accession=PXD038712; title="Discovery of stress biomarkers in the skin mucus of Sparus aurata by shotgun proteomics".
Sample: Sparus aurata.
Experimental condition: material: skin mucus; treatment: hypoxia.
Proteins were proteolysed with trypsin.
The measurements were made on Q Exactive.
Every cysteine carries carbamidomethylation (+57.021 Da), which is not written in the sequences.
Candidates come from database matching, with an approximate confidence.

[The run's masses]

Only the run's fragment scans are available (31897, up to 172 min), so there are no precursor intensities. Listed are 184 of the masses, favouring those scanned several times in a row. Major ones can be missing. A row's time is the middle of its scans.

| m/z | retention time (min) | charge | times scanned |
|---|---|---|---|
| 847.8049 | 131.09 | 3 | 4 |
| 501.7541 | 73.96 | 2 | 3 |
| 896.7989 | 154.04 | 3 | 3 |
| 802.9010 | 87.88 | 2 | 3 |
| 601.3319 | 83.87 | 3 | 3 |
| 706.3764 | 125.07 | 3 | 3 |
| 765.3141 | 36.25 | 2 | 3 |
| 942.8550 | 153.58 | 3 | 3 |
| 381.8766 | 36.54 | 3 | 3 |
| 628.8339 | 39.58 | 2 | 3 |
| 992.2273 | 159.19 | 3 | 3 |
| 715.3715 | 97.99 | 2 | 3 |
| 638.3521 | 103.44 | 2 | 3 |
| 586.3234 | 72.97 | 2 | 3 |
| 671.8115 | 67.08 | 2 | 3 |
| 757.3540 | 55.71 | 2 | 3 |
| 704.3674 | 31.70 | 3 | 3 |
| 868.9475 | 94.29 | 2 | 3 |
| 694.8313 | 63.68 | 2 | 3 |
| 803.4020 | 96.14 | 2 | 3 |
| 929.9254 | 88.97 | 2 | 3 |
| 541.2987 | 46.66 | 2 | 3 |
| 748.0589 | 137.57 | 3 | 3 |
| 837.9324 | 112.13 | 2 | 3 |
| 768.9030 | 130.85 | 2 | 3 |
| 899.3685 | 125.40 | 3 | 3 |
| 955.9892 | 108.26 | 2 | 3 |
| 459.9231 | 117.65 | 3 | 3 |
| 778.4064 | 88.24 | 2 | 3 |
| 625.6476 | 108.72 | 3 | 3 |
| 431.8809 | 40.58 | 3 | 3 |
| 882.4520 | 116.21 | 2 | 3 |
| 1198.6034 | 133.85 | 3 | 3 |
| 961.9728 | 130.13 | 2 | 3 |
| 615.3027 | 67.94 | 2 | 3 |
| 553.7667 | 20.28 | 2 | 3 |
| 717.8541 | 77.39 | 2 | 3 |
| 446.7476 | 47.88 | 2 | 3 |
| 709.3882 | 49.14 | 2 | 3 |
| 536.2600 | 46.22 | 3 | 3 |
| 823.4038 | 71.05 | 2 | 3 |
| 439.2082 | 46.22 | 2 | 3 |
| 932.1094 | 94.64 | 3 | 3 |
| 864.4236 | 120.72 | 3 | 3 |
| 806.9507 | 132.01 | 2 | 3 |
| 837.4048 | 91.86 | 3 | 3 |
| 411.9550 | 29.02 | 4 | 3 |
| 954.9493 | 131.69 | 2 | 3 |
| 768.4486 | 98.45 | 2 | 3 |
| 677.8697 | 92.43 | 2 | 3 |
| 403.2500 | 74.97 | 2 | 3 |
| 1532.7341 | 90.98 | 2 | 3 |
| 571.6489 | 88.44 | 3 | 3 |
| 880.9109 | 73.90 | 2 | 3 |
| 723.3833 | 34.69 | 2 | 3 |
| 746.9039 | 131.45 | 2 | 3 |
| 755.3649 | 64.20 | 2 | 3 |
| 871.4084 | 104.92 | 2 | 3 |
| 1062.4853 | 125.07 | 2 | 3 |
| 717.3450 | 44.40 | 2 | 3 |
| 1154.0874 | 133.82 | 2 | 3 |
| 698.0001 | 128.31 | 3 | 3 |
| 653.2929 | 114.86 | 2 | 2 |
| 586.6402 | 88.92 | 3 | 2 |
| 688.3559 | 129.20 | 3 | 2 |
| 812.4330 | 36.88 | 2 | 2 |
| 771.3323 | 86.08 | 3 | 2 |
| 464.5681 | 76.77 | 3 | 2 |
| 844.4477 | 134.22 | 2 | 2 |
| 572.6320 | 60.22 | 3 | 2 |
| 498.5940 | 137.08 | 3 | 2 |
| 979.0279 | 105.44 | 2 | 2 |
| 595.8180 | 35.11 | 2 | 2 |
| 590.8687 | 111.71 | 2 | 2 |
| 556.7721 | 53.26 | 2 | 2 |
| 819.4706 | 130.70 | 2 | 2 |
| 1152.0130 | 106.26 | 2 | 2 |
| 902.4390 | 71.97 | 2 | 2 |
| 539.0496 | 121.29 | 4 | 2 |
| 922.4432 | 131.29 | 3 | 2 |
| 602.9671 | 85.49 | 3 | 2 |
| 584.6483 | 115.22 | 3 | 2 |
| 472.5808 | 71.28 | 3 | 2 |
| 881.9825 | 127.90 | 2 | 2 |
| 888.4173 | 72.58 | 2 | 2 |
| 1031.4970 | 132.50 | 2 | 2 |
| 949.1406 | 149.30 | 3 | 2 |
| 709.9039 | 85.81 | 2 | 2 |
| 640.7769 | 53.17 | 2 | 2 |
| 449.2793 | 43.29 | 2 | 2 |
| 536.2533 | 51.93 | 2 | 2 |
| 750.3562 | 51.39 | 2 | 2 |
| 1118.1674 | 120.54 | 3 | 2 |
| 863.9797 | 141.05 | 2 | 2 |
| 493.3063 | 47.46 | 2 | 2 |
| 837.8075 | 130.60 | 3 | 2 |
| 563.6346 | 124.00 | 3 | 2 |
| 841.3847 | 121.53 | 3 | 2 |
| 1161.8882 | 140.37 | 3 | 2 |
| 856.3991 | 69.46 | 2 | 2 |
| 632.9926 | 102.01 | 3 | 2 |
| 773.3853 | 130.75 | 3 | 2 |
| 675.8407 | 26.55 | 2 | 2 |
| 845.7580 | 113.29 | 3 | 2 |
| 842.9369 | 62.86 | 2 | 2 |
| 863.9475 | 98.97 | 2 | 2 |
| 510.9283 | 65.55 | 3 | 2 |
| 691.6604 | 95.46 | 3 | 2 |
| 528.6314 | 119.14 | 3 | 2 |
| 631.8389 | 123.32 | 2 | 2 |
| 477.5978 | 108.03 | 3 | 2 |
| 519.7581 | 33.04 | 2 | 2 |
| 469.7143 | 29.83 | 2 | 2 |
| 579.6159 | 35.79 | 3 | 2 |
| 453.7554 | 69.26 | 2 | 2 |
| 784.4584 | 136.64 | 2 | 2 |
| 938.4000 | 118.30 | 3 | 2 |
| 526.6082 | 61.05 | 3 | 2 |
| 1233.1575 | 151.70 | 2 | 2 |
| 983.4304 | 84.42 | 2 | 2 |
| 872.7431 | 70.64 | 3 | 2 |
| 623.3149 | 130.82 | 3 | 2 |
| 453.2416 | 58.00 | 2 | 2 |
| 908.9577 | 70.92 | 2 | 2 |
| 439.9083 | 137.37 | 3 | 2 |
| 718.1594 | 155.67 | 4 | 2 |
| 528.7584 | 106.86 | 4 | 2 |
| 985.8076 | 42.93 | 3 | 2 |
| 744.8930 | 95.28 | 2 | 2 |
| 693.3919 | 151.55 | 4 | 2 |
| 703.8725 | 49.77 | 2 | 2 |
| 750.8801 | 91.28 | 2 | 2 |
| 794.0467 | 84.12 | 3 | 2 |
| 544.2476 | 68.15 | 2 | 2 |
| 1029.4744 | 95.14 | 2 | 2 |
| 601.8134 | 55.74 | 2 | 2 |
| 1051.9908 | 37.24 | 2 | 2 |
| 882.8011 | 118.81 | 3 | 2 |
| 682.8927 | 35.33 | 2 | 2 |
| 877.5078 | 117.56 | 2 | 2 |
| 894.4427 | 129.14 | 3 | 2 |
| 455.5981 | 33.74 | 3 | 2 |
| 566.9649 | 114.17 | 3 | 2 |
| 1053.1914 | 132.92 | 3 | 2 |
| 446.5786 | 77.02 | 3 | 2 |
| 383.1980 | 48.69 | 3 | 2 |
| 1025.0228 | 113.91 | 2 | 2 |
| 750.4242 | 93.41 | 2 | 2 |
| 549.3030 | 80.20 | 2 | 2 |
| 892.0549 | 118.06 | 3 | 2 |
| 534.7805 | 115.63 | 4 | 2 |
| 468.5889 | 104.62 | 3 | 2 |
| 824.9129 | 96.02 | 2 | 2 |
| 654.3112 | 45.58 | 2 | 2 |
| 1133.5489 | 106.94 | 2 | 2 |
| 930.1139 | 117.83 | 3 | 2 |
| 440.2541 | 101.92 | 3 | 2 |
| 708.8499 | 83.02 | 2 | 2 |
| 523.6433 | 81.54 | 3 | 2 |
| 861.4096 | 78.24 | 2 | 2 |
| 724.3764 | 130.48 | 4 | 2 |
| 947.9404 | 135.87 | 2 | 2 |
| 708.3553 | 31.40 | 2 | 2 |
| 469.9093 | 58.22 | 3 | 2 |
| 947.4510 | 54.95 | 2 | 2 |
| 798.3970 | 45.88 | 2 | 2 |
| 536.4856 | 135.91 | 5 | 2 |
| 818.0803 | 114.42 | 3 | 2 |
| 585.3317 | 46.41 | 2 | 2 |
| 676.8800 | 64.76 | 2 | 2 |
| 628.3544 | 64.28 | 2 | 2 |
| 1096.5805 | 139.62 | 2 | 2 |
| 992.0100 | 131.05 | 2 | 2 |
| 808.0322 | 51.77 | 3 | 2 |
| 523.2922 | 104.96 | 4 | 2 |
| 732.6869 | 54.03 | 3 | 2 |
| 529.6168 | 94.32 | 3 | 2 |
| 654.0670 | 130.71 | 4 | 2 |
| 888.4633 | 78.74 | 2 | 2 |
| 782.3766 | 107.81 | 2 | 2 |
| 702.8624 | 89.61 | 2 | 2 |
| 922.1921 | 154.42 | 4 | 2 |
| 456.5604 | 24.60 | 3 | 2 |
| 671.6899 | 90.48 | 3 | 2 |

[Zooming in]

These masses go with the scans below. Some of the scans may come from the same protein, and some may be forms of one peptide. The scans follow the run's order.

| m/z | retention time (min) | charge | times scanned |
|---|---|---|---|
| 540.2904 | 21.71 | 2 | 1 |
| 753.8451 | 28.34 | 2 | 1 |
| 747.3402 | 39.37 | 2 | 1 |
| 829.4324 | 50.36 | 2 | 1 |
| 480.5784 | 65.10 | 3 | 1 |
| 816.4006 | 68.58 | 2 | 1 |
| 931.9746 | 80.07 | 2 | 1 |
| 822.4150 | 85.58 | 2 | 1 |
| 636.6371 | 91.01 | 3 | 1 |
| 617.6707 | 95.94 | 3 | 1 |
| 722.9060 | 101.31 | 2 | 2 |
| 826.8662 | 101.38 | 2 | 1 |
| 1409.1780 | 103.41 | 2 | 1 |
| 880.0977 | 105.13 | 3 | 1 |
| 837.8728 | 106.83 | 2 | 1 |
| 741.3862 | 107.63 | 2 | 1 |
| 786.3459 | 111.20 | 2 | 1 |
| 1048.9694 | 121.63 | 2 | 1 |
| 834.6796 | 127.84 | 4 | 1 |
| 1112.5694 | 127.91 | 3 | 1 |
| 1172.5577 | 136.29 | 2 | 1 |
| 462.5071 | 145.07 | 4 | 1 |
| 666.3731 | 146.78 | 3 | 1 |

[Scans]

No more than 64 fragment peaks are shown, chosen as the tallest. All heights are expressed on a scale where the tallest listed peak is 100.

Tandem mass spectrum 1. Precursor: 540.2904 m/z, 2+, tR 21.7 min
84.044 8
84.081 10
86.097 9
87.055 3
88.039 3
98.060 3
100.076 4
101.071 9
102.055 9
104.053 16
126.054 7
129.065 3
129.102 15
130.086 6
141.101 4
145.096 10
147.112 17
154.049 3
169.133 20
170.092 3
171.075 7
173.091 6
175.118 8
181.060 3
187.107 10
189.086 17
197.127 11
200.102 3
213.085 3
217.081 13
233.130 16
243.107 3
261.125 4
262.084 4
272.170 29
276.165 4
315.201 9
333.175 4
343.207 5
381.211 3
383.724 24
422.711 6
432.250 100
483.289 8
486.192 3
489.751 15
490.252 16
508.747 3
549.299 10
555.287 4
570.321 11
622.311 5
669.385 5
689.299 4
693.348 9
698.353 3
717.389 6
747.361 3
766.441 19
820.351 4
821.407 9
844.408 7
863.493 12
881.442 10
Ranked matches:
- SEPPVSPAPAK, near certain
Source protein: Ubiquitin C-terminal hydrolase L3 (LMO7, A0A671UZP1)
What each peak is: 84.044 imm E-H2O; 84.081 imm K-NH3; 102.055 imm E; 129.102 y(1)-H2O; 130.086 y(1)-NH3; 147.112 y(1); 169.133 PV-CO internal; 187.107 VS internal; 189.086 a(2); 197.127 PV internal; 217.081 b(2); 315.201 y(3); 381.211 PPVS internal; 383.724 y(8)++; 432.250 y(9)++; 483.289 y(5); 549.299 PPVSPA internal; 570.321 y(6); 669.385 y(7); 747.361 b(8)-H2O; 766.441 y(8); 844.408 b(9)-H2O; 863.493 y(9)

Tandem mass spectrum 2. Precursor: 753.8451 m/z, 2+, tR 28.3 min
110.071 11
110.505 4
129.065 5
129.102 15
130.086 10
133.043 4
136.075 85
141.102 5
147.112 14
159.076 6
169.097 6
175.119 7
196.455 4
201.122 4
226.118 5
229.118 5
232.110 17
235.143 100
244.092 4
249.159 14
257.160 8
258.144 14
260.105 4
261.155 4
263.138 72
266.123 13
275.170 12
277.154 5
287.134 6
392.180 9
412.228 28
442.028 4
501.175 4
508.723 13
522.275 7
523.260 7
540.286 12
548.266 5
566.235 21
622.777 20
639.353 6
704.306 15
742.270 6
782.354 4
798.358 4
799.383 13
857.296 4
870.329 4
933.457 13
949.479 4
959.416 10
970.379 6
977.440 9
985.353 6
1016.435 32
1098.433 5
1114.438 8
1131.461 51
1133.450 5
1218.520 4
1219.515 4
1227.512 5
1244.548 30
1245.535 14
Ranked matches:
- VYLDGCCVQHQK, near certain
Source protein: E1 ubiquitin-activating enzyme (uba7, A0A671XK77)
What each peak is: 110.071 imm H; 129.102 y(1)-H2O; 130.086 y(1)-NH3; 133.043 imm C(cam); 136.075 imm Y; 147.112 y(1); 201.122 LD-CO internal; 229.118 LD internal; 232.110 CV-CO internal; 235.143 a(2); 249.159 YL-CO internal; 257.160 y(2)-H2O; 258.144 y(2)-NH3; 260.105 CV internal; 263.138 b(2); 266.123 QH internal; 275.170 y(2); 277.154 YL internal; 392.180 YLD internal; 412.228 y(3); 508.723 y(8)++; 522.275 y(4)-H2O; 523.260 y(4)-NH3; 540.286 y(4); 548.266 b(5); 566.235 y(9)++; 622.777 y(10)++; 639.353 y(5); 704.306 y(11)++; 782.354 y(6)-NH3; 799.383 y(6); 959.416 y(7); 1016.435 y(8); 1114.438 y(9)-NH3; 1131.461 y(9); 1227.512 y(10)-NH3; 1244.548 y(10)

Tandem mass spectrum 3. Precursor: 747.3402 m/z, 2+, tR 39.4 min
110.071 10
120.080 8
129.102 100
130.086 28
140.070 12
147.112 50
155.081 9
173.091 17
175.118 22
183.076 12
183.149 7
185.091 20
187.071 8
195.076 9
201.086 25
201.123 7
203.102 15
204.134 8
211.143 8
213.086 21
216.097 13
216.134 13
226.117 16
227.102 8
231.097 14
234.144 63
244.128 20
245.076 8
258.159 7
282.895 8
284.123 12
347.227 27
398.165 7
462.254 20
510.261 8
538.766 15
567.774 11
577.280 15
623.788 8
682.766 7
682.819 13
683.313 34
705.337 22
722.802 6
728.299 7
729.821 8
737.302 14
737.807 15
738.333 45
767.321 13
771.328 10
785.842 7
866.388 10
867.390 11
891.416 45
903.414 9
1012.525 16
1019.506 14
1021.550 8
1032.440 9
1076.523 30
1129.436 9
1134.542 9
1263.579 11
Ranked matches:
- ETEDKWQDDLSK, near certain
Source protein: Ubiquitin C-terminal hydrolase L3 (LMO7, A0A671UZP1)
What each peak is: 129.102 y(1)-H2O; 130.086 y(1)-NH3; 147.112 y(1); 201.123 LS internal; 203.102 a(2); 213.086 b(2)-H2O; 216.134 y(2)-H2O; 231.097 b(2); 234.144 y(2); 244.128 DK internal; 245.076 ED internal; 347.227 y(3); 462.254 y(4); 510.261 y(8)++; 567.774 y(9)++; 577.280 y(5); 682.819 y(11)++; 705.337 y(6); 738.333 prec-H2O++; 771.328 b(6)-H2O; 891.416 y(7); 1019.506 y(8); 1129.436 b(9)-H2O; 1134.542 y(9); 1263.579 y(10)

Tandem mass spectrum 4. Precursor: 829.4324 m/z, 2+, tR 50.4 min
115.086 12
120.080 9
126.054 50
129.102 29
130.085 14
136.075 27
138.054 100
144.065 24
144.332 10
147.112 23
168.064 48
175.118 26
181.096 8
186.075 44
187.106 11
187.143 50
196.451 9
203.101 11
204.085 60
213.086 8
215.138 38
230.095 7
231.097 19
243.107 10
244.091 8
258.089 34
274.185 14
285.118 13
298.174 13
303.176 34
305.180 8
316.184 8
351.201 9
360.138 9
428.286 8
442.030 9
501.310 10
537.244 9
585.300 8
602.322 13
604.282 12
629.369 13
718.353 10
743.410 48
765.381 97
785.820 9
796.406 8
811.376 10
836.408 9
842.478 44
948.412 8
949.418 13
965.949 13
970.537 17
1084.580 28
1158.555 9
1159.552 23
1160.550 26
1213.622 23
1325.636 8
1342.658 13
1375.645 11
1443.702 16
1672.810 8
Ranked matches:
- TLTEENQVNQNIVR, near certain
Source protein: RB1-inducible coiled-coil protein 1 (RB1CC1, A0A671UJ11)
What each peak is: 175.118 y(1); 187.143 a(2); 215.138 b(2); 274.185 y(2); 298.174 b(3)-H2O; 316.184 b(3); 360.138 TEE internal; 501.310 y(4); 629.369 y(5); 743.410 y(6); 842.478 y(7); 970.537 y(8); 1084.580 y(9); 1213.622 y(10); 1325.636 y(11)-NH3; 1342.658 y(11); 1443.702 y(12)

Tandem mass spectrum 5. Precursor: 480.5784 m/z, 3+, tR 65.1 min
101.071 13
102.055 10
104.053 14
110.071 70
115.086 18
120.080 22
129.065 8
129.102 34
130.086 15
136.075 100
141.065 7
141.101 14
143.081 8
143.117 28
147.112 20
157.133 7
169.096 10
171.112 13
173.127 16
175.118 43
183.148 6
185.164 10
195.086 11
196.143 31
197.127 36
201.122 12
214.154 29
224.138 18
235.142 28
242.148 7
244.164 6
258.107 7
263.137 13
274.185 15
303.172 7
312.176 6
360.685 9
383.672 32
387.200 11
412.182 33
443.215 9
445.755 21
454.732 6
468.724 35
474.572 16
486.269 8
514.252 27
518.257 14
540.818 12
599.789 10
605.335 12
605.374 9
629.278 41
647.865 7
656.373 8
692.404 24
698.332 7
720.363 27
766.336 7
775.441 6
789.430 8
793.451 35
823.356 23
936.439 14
Ranked matches:
- QLYVLGHDAMHR, near certain
Source protein: E1 ubiquitin-activating enzyme (uba7, A0A671XK77)
What each peak is: 101.071 a(1); 104.053 imm M; 110.071 imm H; 136.075 imm Y; 143.117 LG-CO internal; 171.112 LG internal; 175.118 y(1); 195.086 GH internal; 214.154 a(2); 224.138 b(2)-H2O; 235.142 YV-CO internal; 242.148 b(2); 263.137 YV internal; 312.176 y(2); 383.672 y(6)++; 387.200 b(3)-H2O; 412.182 y(7)++; 443.215 y(3); 454.732 b(8)-H2O++; 468.724 y(8)++; 474.572 prec-H2O+++; 486.269 b(4)-H2O; 514.252 y(4); 518.257 y(9)++; 599.789 y(10)++; 629.278 y(5); 656.373 b(6)-H2O; 720.363 prec++; 766.336 y(6); 823.356 y(7); 936.439 y(8)

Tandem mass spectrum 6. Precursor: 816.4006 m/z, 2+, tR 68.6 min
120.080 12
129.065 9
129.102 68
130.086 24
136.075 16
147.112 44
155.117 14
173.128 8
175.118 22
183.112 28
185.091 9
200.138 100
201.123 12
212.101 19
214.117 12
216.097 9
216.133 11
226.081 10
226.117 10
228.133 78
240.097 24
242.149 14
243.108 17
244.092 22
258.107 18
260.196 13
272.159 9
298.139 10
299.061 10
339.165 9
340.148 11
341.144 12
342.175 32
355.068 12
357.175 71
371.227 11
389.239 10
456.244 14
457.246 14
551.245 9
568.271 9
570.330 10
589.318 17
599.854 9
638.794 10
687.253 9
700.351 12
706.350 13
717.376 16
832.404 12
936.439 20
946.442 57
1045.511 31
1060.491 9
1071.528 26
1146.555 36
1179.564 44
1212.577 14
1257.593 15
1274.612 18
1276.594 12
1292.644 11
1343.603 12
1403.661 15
Ranked matches:
- NLEQTVNDQAEEIK picked at isotope +1, near certain
Source protein: RB1-inducible coiled-coil protein 1 (RB1CC1, A0A671UJ11)
What each peak is: 129.102 y(1)-H2O; 130.086 y(1)-NH3; 147.112 y(1); 173.128 TV-CO internal; 183.112 TV-H2O internal; 200.138 a(2); 201.123 TV internal; 214.117 VN internal; 216.097 DQ-CO internal; 228.133 b(2); 240.097 EQ-H2O internal; 244.092 DQ internal; 258.107 EQ internal; 260.196 y(2); 339.165 b(3)-H2O; 340.148 b(3)-NH3; 357.175 b(3); 371.227 y(3)-H2O; 389.239 y(3); 568.271 b(5)-H2O; 589.318 y(5); 700.351 y(6)-NH3; 717.376 y(6); 832.404 y(7); 946.442 y(8); 1045.511 y(9); 1146.555 y(10); 1257.593 y(11)-NH3; 1274.612 y(11); 1403.661 y(12)

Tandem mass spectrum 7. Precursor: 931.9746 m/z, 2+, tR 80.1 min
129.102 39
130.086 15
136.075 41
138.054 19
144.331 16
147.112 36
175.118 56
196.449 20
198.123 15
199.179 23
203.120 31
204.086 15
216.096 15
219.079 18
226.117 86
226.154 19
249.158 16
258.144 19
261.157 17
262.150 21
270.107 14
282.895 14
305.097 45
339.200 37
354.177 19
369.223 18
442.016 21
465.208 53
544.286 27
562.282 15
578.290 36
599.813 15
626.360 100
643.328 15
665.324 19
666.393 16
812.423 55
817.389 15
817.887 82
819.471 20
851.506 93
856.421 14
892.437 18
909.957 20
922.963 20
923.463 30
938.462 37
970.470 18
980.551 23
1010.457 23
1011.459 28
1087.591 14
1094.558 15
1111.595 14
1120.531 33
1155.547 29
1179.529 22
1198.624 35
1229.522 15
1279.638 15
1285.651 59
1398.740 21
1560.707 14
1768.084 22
Ranked matches:
- (-17.03)-QQPQLSSMEPKPPAVSR, near certain
Source protein: Ubiquitin C-terminal hydrolase L3 (LMO7, A0A671UZP1)
What each peak is: 175.118 y(1); 258.144 AVS internal; 262.150 y(2); 339.200 PQL internal; 354.177 QPQ internal; 465.208 b(4); 578.290 b(5); 599.813 y(11)++; 626.360 y(6); 643.328 y(12)++; 665.324 b(6); 812.423 y(15)++; 851.506 y(8); 922.963 prec-H2O++; 923.463 prec-NH3++; 980.551 y(9); 1094.558 y(10)-NH3; 1111.595 y(10); 1198.624 y(11); 1285.651 y(12); 1398.740 y(13)

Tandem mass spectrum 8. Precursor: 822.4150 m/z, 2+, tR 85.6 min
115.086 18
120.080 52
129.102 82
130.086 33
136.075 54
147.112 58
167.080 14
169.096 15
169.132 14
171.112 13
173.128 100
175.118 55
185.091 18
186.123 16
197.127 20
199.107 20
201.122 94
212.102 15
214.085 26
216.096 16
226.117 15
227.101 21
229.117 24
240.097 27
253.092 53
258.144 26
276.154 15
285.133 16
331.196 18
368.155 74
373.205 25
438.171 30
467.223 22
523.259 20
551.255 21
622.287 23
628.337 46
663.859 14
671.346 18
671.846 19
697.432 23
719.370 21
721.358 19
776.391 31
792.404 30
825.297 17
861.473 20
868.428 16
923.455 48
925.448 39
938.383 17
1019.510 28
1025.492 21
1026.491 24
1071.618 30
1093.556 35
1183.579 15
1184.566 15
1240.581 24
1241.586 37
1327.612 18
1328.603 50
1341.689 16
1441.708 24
Ranked matches:
- HDGQIAVFGPAFQEK, near certain
Source protein: E1 ubiquitin-activating enzyme (uba7, A0A671XK77)
What each peak is: 120.080 imm F; 129.102 y(1)-H2O; 130.086 y(1)-NH3; 147.112 y(1); 226.117 GPA internal; 253.092 b(2); 258.144 y(2)-H2O; 276.154 y(2); 438.171 b(4); 523.259 a(5); 551.255 b(5); 622.287 b(6); 719.370 y(6); 721.358 b(7); 776.391 y(7); 868.428 b(8); 923.455 y(8); 925.448 b(9)

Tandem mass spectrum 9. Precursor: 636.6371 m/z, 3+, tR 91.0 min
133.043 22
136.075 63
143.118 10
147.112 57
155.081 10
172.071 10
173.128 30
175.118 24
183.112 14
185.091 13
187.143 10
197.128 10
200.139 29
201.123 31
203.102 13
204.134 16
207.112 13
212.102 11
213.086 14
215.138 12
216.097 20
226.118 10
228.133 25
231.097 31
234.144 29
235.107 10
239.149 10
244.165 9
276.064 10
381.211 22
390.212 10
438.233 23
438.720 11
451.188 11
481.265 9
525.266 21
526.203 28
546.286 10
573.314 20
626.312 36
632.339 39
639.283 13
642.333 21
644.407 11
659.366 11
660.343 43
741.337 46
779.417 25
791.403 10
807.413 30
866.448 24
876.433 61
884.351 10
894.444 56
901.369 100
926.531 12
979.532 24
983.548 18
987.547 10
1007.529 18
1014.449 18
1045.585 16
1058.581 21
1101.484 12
Ranked matches:
- VRGPYSFSICDTSGFSK, near certain
Source protein: E1 ubiquitin-activating enzyme (uba7, A0A671XK77)
What each peak is: 133.043 imm C(cam); 136.075 imm Y; 147.112 y(1); 155.081 GP internal; 173.128 SI-CO internal; 183.112 SI-H2O internal; 201.123 SI internal; 207.112 SF-CO internal; 234.144 y(2); 235.107 SF internal; 239.149 b(2)-NH3; 276.064 CD internal; 381.211 y(3); 438.233 y(4); 438.720 b(8)-H2O++; 451.188 y(8)++; 525.266 y(5); 573.314 b(5); 626.312 y(6); 642.333 b(6)-H2O; 660.343 b(6); 741.337 y(7); 779.417 a(7); 807.413 b(7); 866.448 a(8); 876.433 b(8)-H2O; 894.444 b(8); 901.369 y(8); 979.532 a(9); 1007.529 b(9); 1014.449 y(9); 1101.484 y(10)

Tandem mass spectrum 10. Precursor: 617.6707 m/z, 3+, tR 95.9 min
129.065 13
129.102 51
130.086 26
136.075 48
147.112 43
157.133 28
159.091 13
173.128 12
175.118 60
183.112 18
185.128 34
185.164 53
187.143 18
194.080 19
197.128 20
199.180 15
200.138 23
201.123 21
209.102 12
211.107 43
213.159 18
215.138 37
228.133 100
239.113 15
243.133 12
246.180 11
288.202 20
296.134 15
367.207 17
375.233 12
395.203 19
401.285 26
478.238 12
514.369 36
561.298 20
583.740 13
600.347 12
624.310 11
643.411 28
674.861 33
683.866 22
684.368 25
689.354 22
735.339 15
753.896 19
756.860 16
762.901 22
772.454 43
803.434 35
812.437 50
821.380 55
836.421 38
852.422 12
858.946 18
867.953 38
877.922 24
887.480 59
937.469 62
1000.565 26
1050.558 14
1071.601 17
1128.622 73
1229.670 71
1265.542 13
Ranked matches:
- VQVSAHTGALDEELLLR, near certain
Source protein: E1 ubiquitin-activating enzyme (uba7, A0A671XK77)
What each peak is: 129.065 GA internal; 157.133 AL-CO internal; 175.118 y(1); 185.128 AL internal; 200.138 a(2); 209.102 AH internal; 211.107 b(2)-NH3; 215.138 EL-CO internal; 228.133 b(2); 239.113 HT internal; 243.133 EL internal; 288.202 y(2); 296.134 SAH internal; 395.203 VSAH internal; 401.285 y(3); 514.369 y(4); 643.411 y(5); 674.861 y(12)-H2O++; 683.866 y(12)++; 684.368 y(12)++ M+1; 753.896 y(14)-H2O++; 762.901 y(14)++; 772.454 y(6); 803.434 y(15)-H2O++; 812.437 y(15)++; 867.953 y(16)-NH3++; 887.480 y(7); 1000.565 y(8); 1071.601 y(9); 1128.622 y(10); 1229.670 y(11)

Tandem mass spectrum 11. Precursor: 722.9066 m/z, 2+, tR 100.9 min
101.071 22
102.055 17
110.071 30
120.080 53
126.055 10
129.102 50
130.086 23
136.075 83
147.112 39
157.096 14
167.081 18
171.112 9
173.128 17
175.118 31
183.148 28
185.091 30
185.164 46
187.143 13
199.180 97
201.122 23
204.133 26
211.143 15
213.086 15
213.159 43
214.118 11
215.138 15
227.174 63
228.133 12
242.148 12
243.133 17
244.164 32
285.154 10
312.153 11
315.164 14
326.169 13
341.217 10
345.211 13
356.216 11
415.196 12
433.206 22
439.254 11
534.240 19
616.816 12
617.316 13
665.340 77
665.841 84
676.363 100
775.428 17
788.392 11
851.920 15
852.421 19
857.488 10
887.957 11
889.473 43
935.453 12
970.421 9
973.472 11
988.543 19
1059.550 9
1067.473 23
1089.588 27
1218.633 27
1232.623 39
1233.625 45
Ranked matches:
- ILETVNVPSFTPK, near certain
Source protein: E1 ubiquitin-activating enzyme (uba7, A0A671XK77)
What each peak is: 102.055 imm E; 120.080 imm F; 129.102 y(1)-H2O; 130.086 y(1)-NH3; 147.112 y(1); 199.180 a(2); 227.174 b(2); 244.164 y(2); 315.164 TVN internal; 345.211 y(3); 356.216 b(3); 433.206 PSFT internal; 439.254 b(4)-H2O; 676.363 y(6); 775.428 y(7); 889.473 y(8); 988.543 y(9); 1089.588 y(10); 1218.633 y(11)

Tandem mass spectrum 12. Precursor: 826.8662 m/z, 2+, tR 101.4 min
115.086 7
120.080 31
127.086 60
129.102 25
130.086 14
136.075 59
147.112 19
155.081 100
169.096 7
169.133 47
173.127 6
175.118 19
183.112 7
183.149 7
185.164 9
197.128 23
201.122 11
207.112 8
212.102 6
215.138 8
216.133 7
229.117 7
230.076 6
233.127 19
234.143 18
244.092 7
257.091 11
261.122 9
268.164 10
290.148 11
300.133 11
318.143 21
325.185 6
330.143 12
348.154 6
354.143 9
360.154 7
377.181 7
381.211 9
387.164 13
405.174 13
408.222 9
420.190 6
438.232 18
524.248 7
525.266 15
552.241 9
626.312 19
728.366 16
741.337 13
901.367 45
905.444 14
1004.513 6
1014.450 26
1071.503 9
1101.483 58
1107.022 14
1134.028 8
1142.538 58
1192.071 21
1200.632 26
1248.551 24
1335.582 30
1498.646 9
Relative to scan 9, this peptide measures about 255.17 Da lighter. Shared peaks include that scan's y(3), y(4), y(5), y(6), y(7), y(8), y(9) and y(10). Shifted by that mass: that scan's b(5) to 318.143 (b(3) here), b(6) to 405.174 (b(4) here), b(7) to 552.241 (b(5) here).
Ranked matches:
- GPYSFSICDTSGFSK, near certain
Source protein: E1 ubiquitin-activating enzyme (uba7, A0A671XK77)
What each peak is: 120.080 imm F; 127.086 a(2); 129.102 y(1)-H2O; 130.086 y(1)-NH3; 136.075 imm Y; 147.112 y(1); 155.081 b(2); 173.127 SI-CO internal; 183.112 SI-H2O internal; 201.122 SI internal; 216.133 y(2)-H2O; 233.127 PY-CO internal; 234.143 y(2); 261.122 PY internal; 290.148 a(3); 300.133 b(3)-H2O; 318.143 b(3); 330.143 PYS-H2O internal; 348.154 PYS internal; 377.181 a(4); 381.211 y(3); 387.164 b(4)-H2O; 405.174 b(4); 438.232 y(4); 524.248 a(5); 525.266 y(5); 552.241 b(5); 626.312 y(6); 741.337 y(7); 901.367 y(8); 1014.450 y(9); 1101.483 y(10); 1248.551 y(11); 1335.582 y(12); 1498.646 y(13)

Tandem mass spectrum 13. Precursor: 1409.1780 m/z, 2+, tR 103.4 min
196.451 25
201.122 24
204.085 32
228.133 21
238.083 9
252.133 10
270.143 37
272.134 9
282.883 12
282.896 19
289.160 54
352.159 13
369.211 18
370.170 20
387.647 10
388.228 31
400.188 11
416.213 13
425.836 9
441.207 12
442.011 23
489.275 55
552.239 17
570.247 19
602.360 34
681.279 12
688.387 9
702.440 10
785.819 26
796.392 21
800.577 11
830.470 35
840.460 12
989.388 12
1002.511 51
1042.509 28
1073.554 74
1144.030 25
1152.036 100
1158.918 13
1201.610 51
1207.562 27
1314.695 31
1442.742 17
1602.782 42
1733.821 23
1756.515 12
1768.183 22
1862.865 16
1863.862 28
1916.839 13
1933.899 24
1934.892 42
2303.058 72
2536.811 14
Ranked matches:
- VTSVQPGSQAEMCQLQAGDEVLTVNR, near certain
Source protein: Ubiquitin C-terminal hydrolase L3 (LMO7, A0A671UZP1)
What each peak is: 201.122 b(2); 228.133 VQ internal; 270.143 b(3)-H2O; 272.134 y(2)-NH3; 289.160 y(2); 369.211 b(4)-H2O; 370.170 QPGS internal; 388.228 y(3); 416.213 TSVQ internal; 441.207 PGSQA internal; 489.275 y(4); 570.247 PGSQAE internal; 602.360 y(5); 830.470 y(7); 1002.511 y(9); 1073.554 y(10); 1152.036 y(21)++; 1201.610 y(11); 1314.695 y(12); 1442.742 y(13); 1602.782 y(14); 1733.821 y(15); 1862.865 y(16); 1863.862 y(16) M+1; 1933.899 y(17); 1934.892 y(17) M+1; 2303.058 y(21)

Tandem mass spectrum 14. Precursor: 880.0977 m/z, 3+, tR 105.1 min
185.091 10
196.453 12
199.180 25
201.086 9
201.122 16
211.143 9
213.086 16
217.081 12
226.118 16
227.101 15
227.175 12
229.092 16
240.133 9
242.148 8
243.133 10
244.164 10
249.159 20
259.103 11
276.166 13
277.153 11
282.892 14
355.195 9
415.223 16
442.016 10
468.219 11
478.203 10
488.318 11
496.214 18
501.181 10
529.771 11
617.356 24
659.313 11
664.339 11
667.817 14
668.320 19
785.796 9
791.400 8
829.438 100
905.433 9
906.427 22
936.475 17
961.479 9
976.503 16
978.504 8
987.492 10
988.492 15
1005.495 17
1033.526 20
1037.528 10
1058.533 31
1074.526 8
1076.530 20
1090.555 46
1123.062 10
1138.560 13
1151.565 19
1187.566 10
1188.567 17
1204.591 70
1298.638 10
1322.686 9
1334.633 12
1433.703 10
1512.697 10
Ranked matches:
- EASAHPVVDVASNGVNGGFPDELVTR picked at isotope +1, likely
- EASAHPVVDVASN(+0.98)GVNGGFPDELVTR, long shot
- EASAHPVVDVASNGVN(+0.98)GGFPDELVTR, long shot
The 1 Da shift has two readings: isotope or deamidation.
Source protein: Ubiquitin C-terminal hydrolase L3 (LMO7, A0A671UZP1)
What each peak is, taking the likeliest candidate: 185.091 PD-CO internal; 201.086 b(2); 201.122 VT internal; 213.086 PD internal; 229.092 NGG internal; 243.133 EL internal; 259.103 SNG internal; 276.166 y(2); 415.223 y(7)++; 468.219 a(5); 478.203 b(5)-H2O; 488.318 y(4); 496.214 b(5); 529.771 b(11)-H2O++; 617.356 y(5); 667.817 b(14)++; 668.320 b(14)++ M+1; 791.400 b(8); 829.438 y(7); 906.427 b(9); 976.503 y(8); 987.492 b(10)-H2O; 988.492 b(10)-H2O M+1; 1005.495 b(10); 1033.526 y(9); 1058.533 b(11)-H2O; 1076.530 b(11); 1090.555 y(10); 1187.566 y(11)-NH3; 1188.567 y(11)-NH3 M+1; 1204.591 y(11); 1334.633 b(14); 1433.703 b(15)

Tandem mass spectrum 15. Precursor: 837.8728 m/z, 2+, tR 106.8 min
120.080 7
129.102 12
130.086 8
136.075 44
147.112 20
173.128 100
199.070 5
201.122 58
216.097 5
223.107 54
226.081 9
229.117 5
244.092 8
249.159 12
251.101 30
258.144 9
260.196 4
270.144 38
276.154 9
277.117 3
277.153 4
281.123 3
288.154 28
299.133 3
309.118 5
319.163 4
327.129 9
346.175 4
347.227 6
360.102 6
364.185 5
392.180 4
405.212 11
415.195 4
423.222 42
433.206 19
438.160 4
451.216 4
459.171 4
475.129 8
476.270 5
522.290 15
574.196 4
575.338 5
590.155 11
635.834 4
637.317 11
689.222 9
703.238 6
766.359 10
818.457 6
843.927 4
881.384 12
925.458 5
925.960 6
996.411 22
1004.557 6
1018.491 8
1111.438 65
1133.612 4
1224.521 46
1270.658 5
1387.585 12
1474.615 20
Ranked matches:
- SLSYLDDDEDVFEK, near certain
Source protein: Ubiquitin C-terminal hydrolase L3 (LMO7, A0A671UZP1)
What each peak is: 120.080 imm F; 129.102 y(1)-H2O; 130.086 y(1)-NH3; 136.075 imm Y; 147.112 y(1); 173.128 a(2); 201.122 b(2); 223.107 SY-CO internal; 229.117 LD internal; 249.159 YL-CO internal; 251.101 SY internal; 258.144 y(2)-H2O; 270.144 b(3)-H2O; 276.154 y(2); 277.117 FE internal; 277.153 YL internal; 288.154 b(3); 346.175 LSY-H2O internal; 360.102 DDE internal; 364.185 LSY internal; 392.180 YLD internal; 405.212 y(3)-H2O; 423.222 y(3); 433.206 b(4)-H2O; 451.216 b(4); 459.171 LDDD internal; 475.129 DDDE internal; 522.290 y(4); 637.317 y(5); 766.359 y(6); 881.384 y(7); 996.411 y(8); 1111.438 y(9); 1224.521 y(10); 1387.585 y(11); 1474.615 y(12)

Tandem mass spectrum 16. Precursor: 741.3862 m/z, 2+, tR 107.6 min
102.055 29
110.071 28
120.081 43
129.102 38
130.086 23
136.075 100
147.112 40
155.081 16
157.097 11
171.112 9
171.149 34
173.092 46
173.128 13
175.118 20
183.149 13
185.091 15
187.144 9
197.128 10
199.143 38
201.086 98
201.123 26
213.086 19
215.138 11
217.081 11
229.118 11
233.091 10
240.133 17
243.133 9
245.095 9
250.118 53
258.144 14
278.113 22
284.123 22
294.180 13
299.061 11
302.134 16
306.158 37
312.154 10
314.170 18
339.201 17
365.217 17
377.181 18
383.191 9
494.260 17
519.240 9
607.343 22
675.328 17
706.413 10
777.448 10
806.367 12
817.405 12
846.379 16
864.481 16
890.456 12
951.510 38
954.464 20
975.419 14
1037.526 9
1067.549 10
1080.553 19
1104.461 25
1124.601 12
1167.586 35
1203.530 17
Ranked matches:
- VSDILHSVFSSYK, very likely
Source protein: Karyopherin (importin) beta 3 (IPO5, A0A671UIE3)
What each peak is: 110.071 imm H; 120.081 imm F; 129.102 y(1)-H2O; 130.086 y(1)-NH3; 136.075 imm Y; 147.112 y(1); 284.123 b(3)-H2O; 302.134 b(3); 817.405 y(7); 954.464 y(8); 1067.549 y(9)
Another precursor seems to contribute: AELSESSAVLEAFK, 2+, precursor 740.88. Ions: 201.086 b(2); 294.180 y(2); 314.170 b(3); 365.217 y(3); 494.260 y(4); 607.343 y(5); 706.413 y(6); 777.448 y(7); 864.481 y(8); 951.510 y(9); 1080.553 y(10); 1167.586 y(11)

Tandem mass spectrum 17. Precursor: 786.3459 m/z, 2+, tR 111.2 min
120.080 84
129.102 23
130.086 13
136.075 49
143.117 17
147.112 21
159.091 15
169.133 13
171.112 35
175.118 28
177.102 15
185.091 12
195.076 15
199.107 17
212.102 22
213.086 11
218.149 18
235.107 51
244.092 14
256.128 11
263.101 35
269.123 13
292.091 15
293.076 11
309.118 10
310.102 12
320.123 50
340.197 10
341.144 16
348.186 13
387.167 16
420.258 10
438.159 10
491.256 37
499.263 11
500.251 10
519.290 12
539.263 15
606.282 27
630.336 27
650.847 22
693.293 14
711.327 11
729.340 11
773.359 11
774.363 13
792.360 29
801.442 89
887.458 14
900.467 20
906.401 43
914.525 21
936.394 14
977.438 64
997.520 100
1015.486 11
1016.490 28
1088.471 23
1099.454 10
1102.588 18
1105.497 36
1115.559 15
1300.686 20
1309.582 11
Ranked matches:
- DFGFQANWDSTGAR, near certain
Source protein: Ubiquitin C-terminal hydrolase L3 (LMO7, A0A671UZP1)
What each peak is: 120.080 imm F; 159.091 imm W; 175.118 y(1); 235.107 a(2); 263.101 b(2); 320.123 b(3); 491.256 y(5); 606.282 y(6); 792.360 y(7); 906.401 y(8); 977.438 y(9); 1088.471 y(10)-NH3; 1105.497 y(10); 1309.582 y(12)
Another precursor seems to contribute: GLTPTGMLPSGVLSGGK, 2+, precursor 786.43. Ions: 147.112 y(1); 171.112 b(2); 348.186 y(4); 801.442 y(9); 914.525 y(10); 1102.588 y(12); 1300.686 y(14)

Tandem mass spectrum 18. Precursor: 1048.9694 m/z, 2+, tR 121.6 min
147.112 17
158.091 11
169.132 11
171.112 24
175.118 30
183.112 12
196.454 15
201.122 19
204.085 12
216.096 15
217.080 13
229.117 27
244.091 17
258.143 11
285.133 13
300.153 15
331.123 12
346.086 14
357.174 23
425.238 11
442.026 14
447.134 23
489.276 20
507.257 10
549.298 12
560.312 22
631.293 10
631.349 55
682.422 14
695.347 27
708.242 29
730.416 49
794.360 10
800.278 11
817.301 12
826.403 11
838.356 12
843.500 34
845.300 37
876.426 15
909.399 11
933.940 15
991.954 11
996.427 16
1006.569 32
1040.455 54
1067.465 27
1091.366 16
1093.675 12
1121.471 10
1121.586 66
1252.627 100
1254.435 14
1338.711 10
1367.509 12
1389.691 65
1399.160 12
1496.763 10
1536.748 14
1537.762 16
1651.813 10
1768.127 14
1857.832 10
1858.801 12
Ranked matches:
- DDDTNFHMDYIVAASNLR, near certain
Source protein: E1 ubiquitin-activating enzyme (uba7, A0A671XK77)
What each peak is: 158.091 y(1)-NH3; 171.112 VA internal; 175.118 y(1); 216.096 TN internal; 217.080 DT internal; 285.133 FH internal; 331.123 DTN internal; 346.086 b(3); 447.134 b(4); 489.276 y(4); 560.312 y(5); 631.349 y(6); 695.347 y(12)++; 708.242 b(6); 730.416 y(7); 843.500 y(8); 845.300 b(7); 876.426 y(15)++; 933.940 y(16)++; 1006.569 y(9); 1040.455 prec-NH3++; 1091.366 b(9); 1121.586 y(10); 1252.627 y(11); 1254.435 b(10); 1367.509 b(11); 1389.691 y(12); 1536.748 y(13); 1537.762 y(13) M+1

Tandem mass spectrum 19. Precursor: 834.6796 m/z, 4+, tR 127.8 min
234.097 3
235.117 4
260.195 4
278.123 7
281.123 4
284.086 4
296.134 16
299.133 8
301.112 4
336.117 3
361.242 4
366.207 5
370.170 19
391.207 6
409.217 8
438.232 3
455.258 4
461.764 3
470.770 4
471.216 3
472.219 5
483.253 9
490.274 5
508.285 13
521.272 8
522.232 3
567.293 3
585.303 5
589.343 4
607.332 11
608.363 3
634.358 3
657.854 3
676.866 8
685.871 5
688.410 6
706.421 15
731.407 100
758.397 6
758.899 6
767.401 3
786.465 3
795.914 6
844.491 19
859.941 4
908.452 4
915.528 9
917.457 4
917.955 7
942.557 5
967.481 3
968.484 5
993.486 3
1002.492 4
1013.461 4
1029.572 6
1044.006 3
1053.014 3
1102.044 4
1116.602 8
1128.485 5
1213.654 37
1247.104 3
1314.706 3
Ranked matches:
- GHTLVVVPHLTESYGQDTSTPSNAIPLCTLK, near certain
Source protein: E1 ubiquitin-activating enzyme (uba7, A0A671XK77)
What each peak is: 235.117 PH internal; 260.195 y(2); 278.123 b(3)-H2O; 281.123 PSN-H2O internal; 296.134 b(3); 299.133 PSN internal; 301.112 GQD internal; 361.242 y(3); 366.207 y(6)++; 370.170 PSNA internal; 391.207 b(4)-H2O; 409.217 b(4); 461.764 b(9)-H2O++; 470.770 b(9)++; 472.219 PLCT internal; 483.253 PSNAI internal; 490.274 b(5)-H2O; 508.285 b(5); 521.272 y(4); 585.303 PLCTL internal; 589.343 b(6)-H2O; 607.332 y(11)++; 634.358 y(5); 657.854 y(12)++; 676.866 b(13)-H2O++; 685.871 b(13)++; 688.410 b(7)-H2O; 706.421 b(7); 731.407 y(6); 758.397 b(14)-H2O++; 758.899 b(14)-H2O++ M+1; 767.401 b(14)++; 795.914 b(15)++; 844.491 y(7); 859.941 b(16)++; 908.452 b(17)-H2O++; 915.528 y(8); 917.457 b(17)++; 917.955 b(17)++ M+1; 1002.492 b(19)-H2O++; 1029.572 y(9); 1053.014 b(20)-H2O++; 1116.602 y(10); 1213.654 y(11); 1314.706 y(12)

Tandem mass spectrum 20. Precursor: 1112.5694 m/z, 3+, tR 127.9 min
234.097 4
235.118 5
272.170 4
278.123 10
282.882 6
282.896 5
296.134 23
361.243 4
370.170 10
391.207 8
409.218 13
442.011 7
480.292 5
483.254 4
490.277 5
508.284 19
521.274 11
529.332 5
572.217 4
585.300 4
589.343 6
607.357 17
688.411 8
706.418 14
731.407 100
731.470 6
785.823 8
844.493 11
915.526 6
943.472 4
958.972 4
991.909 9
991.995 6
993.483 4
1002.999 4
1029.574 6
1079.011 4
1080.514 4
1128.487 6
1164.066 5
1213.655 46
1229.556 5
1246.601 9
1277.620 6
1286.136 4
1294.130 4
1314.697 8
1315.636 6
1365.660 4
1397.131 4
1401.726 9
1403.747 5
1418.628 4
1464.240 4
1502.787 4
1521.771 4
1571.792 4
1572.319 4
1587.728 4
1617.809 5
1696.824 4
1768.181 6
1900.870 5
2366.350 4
The same neutral mass as scan 19, at another charge and at about the same time. Shared peaks include scan 19's y(3), y(4), y(6), y(7), y(8), y(9), y(11) and y(12).
Ranked matches:
- GHTLVVVPHLTESYGQDTSTPSNAIPLCTLK, near certain
Source protein: E1 ubiquitin-activating enzyme (uba7, A0A671XK77)
What each peak is: 235.118 PH internal; 278.123 b(3)-H2O; 296.134 b(3); 361.243 y(3); 370.170 PSNA internal; 391.207 b(4)-H2O; 409.218 b(4); 480.292 a(5); 483.254 PSNAI internal; 490.277 b(5)-H2O; 508.284 b(5); 521.274 y(4); 585.300 PLCTL internal; 589.343 b(6)-H2O; 607.357 b(6); 688.411 b(7)-H2O; 706.418 b(7); 731.407 y(6); 844.493 y(7); 915.526 y(8); 958.972 b(18)-H2O++; 1029.574 y(9); 1213.655 y(11); 1246.601 b(24)++; 1294.130 b(25)-H2O++; 1314.697 y(12); 1315.636 y(24)++; 1401.726 y(13); 1464.240 y(27)++; 1502.787 y(14); 1617.809 y(15)

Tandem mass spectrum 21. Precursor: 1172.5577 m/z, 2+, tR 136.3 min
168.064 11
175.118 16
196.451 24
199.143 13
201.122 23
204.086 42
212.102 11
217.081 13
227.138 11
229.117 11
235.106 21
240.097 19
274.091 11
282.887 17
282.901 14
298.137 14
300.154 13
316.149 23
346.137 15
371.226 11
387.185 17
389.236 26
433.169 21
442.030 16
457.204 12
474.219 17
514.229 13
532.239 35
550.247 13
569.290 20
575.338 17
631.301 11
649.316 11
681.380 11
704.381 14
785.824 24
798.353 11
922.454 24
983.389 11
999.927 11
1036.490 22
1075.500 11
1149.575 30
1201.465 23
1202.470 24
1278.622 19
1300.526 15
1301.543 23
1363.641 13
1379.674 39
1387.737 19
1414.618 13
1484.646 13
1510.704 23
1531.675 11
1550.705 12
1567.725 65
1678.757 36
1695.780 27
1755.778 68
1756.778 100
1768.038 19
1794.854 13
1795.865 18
Ranked matches:
- VSFSEVQGMTELNSMESVEIK, near certain
Source protein: E1 ubiquitin-activating enzyme (uba7, A0A671XK77)
What each peak is: 298.137 SEV-H2O internal; 316.149 SEV internal; 371.226 y(3)-H2O; 389.236 y(3); 532.239 b(5)-H2O; 550.247 b(5); 575.338 y(5); 631.301 b(6)-H2O; 649.316 b(6); 704.381 y(6); 922.454 y(8); 1036.490 y(9); 1149.575 y(10); 1278.622 y(11); 1379.674 y(12); 1510.704 y(13); 1550.705 y(14)-NH3; 1567.725 y(14); 1678.757 y(15)-NH3; 1695.780 y(15); 1794.854 y(16); 1795.865 y(16) M+1

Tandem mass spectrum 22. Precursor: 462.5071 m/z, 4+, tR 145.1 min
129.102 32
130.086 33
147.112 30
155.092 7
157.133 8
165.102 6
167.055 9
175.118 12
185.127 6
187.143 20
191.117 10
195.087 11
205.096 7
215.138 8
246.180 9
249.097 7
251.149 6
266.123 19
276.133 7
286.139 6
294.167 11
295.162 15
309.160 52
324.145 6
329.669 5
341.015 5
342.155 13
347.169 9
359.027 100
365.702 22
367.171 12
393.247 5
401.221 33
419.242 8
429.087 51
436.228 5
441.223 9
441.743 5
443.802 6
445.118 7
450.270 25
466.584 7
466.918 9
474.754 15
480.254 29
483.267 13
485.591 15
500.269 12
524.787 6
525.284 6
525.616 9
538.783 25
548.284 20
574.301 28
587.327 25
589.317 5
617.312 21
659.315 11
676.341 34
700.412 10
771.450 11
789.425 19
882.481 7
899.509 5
Ranked matches:
- HQTLHLAFQALHGFVK, near certain
Source protein: E1 ubiquitin-activating enzyme (uba7, A0A671XK77)
What each peak is: 129.102 y(1)-H2O; 130.086 y(1)-NH3; 147.112 y(1); 157.133 LA-CO internal; 185.127 LA internal; 187.143 TL-CO internal; 195.087 HG internal; 205.096 GF internal; 215.138 TL internal; 246.180 y(2); 249.097 b(2)-NH3; 251.149 LH internal; 266.123 b(2); 276.133 FQ internal; 294.167 y(5)++; 309.160 b(5)++; 342.155 HGF internal; 347.169 AFQ internal; 365.702 b(6)++; 367.171 b(3); 393.247 y(3); 401.221 b(7)++; 441.223 HGFV internal; 441.743 y(8)-NH3++; 450.270 y(4); 466.584 b(12)+++; 466.918 b(12)+++ M+1; 474.754 b(8)++; 480.254 b(4); 485.591 b(13)+++; 538.783 b(9)++; 574.301 b(10)++; 587.327 y(5); 589.317 a(5); 617.312 b(5); 700.412 y(6); 771.450 y(7); 882.481 y(8)-NH3; 899.509 y(8)

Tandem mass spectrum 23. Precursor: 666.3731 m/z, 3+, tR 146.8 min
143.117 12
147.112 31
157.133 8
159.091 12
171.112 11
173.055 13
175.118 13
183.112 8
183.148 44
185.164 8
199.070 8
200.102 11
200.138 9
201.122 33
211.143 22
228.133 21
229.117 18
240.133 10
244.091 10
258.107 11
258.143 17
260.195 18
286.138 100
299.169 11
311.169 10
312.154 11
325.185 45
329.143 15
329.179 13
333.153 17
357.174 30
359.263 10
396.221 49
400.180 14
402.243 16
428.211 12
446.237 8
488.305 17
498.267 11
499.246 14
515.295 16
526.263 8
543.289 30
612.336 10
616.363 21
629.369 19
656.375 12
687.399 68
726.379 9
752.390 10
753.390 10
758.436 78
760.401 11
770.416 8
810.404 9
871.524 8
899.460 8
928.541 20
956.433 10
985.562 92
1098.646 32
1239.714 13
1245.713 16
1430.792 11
Ranked matches:
- GDLAPINAFIGGLAAQEVIK, near certain
Source protein: E1 ubiquitin-activating enzyme (uba7, A0A671XK77)
What each peak is: 143.117 IG-CO internal; 147.112 y(1); 171.112 IG internal; 173.055 b(2); 183.148 PI-CO internal; 200.102 AQ internal; 200.138 IN-CO internal; 201.122 DL-CO internal; 211.143 PI internal; 228.133 IN internal; 229.117 DL internal; 258.107 QE internal; 258.143 a(3); 260.195 y(2); 286.138 b(3); 299.169 INA internal; 325.185 PIN internal; 329.143 AQE internal; 329.179 a(4); 333.153 NAF internal; 357.174 b(4); 359.263 y(3); 396.221 APIN internal; 400.180 AAQE internal; 428.211 AQEV internal; 446.237 INAF internal; 488.305 y(4); 543.289 PINAF internal; 616.363 y(5); 656.375 PINAFI internal; 687.399 y(6); 752.390 b(8); 758.436 y(7); 871.524 y(8); 899.460 b(9); 928.541 y(9); 985.562 y(10); 1098.646 y(11); 1245.713 y(12); 1430.792 y(14)

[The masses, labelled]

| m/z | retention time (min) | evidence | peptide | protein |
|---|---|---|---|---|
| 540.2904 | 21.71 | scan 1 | SEPPVSPAPAK | LMO7 |
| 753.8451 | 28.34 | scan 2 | VYLDGCCVQHQK | uba7 |
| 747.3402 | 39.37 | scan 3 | ETEDKWQDDLSK | LMO7 |
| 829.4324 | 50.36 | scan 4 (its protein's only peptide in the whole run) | TLTEENQVNQNIVR | RB1CC1 (rests on one peptide) |
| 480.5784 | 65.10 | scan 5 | QLYVLGHDAMHR | uba7 |
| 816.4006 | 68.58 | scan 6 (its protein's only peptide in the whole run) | NLEQTVNDQAEEIK picked at isotope +1 | RB1CC1 (rests on one peptide) |
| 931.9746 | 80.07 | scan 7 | (-17.03)-QQPQLSSMEPKPPAVSR | LMO7 |
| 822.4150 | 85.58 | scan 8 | HDGQIAVFGPAFQEK | uba7 |
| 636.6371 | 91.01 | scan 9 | VRGPYSFSICDTSGFSK | uba7 |
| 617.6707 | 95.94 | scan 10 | VQVSAHTGALDEELLLR | uba7 |
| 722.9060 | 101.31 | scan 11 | ILETVNVPSFTPK | uba7 |
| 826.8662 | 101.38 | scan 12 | GPYSFSICDTSGFSK | uba7 |
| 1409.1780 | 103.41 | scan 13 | VTSVQPGSQAEMCQLQAGDEVLTVNR | LMO7 |
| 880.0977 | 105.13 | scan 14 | EASAHPVVDVASNGVNGGFPDELVTR picked at isotope +1 (uncertain) | LMO7 |
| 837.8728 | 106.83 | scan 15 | SLSYLDDDEDVFEK | LMO7 |
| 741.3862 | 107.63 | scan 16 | VSDILHSVFSSYK | IPO5 |
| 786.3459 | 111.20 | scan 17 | DFGFQANWDSTGAR | LMO7 |
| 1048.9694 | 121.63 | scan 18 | DDDTNFHMDYIVAASNLR | uba7 |
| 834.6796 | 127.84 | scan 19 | GHTLVVVPHLTESYGQDTSTPSNAIPLCTLK | uba7 |
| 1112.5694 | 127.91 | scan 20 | GHTLVVVPHLTESYGQDTSTPSNAIPLCTLK | uba7 |
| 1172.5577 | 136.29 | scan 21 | VSFSEVQGMTELNSMESVEIK | uba7 |
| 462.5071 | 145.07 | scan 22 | HQTLHLAFQALHGFVK | uba7 |
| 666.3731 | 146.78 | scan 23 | GDLAPINAFIGGLAAQEVIK | uba7 |

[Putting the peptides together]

- Scans 1, 3, 7, 13, 14, 15 and 17: 7 peptides of Ubiquitin C-terminal hydrolase L3 (LMO7, A0A671UZP1). These scans cover residues 343-354, 411-424, 569-585, 699-709, 732-771 and 832-857 of its 1433 residues.
- Scans 2, 5, 8, 9, 10, 11, 12, 18, 19, 20, 21, 22 and 23: 12 peptides of E1 ubiquitin-activating enzyme (uba7, A0A671XK77). These scans cover residues 12-23, 96-112, 202-239, 281-296, 343-362, 402-416, 533-544, 556-586, 746-758 and 813-830 of its 1012 residues.
- Scans 4 and 6: 2 peptides of RB1-inducible coiled-coil protein 1 (RB1CC1, A0A671UJ11). These scans cover residues 895-908 and 951-964 of its 1631 residues.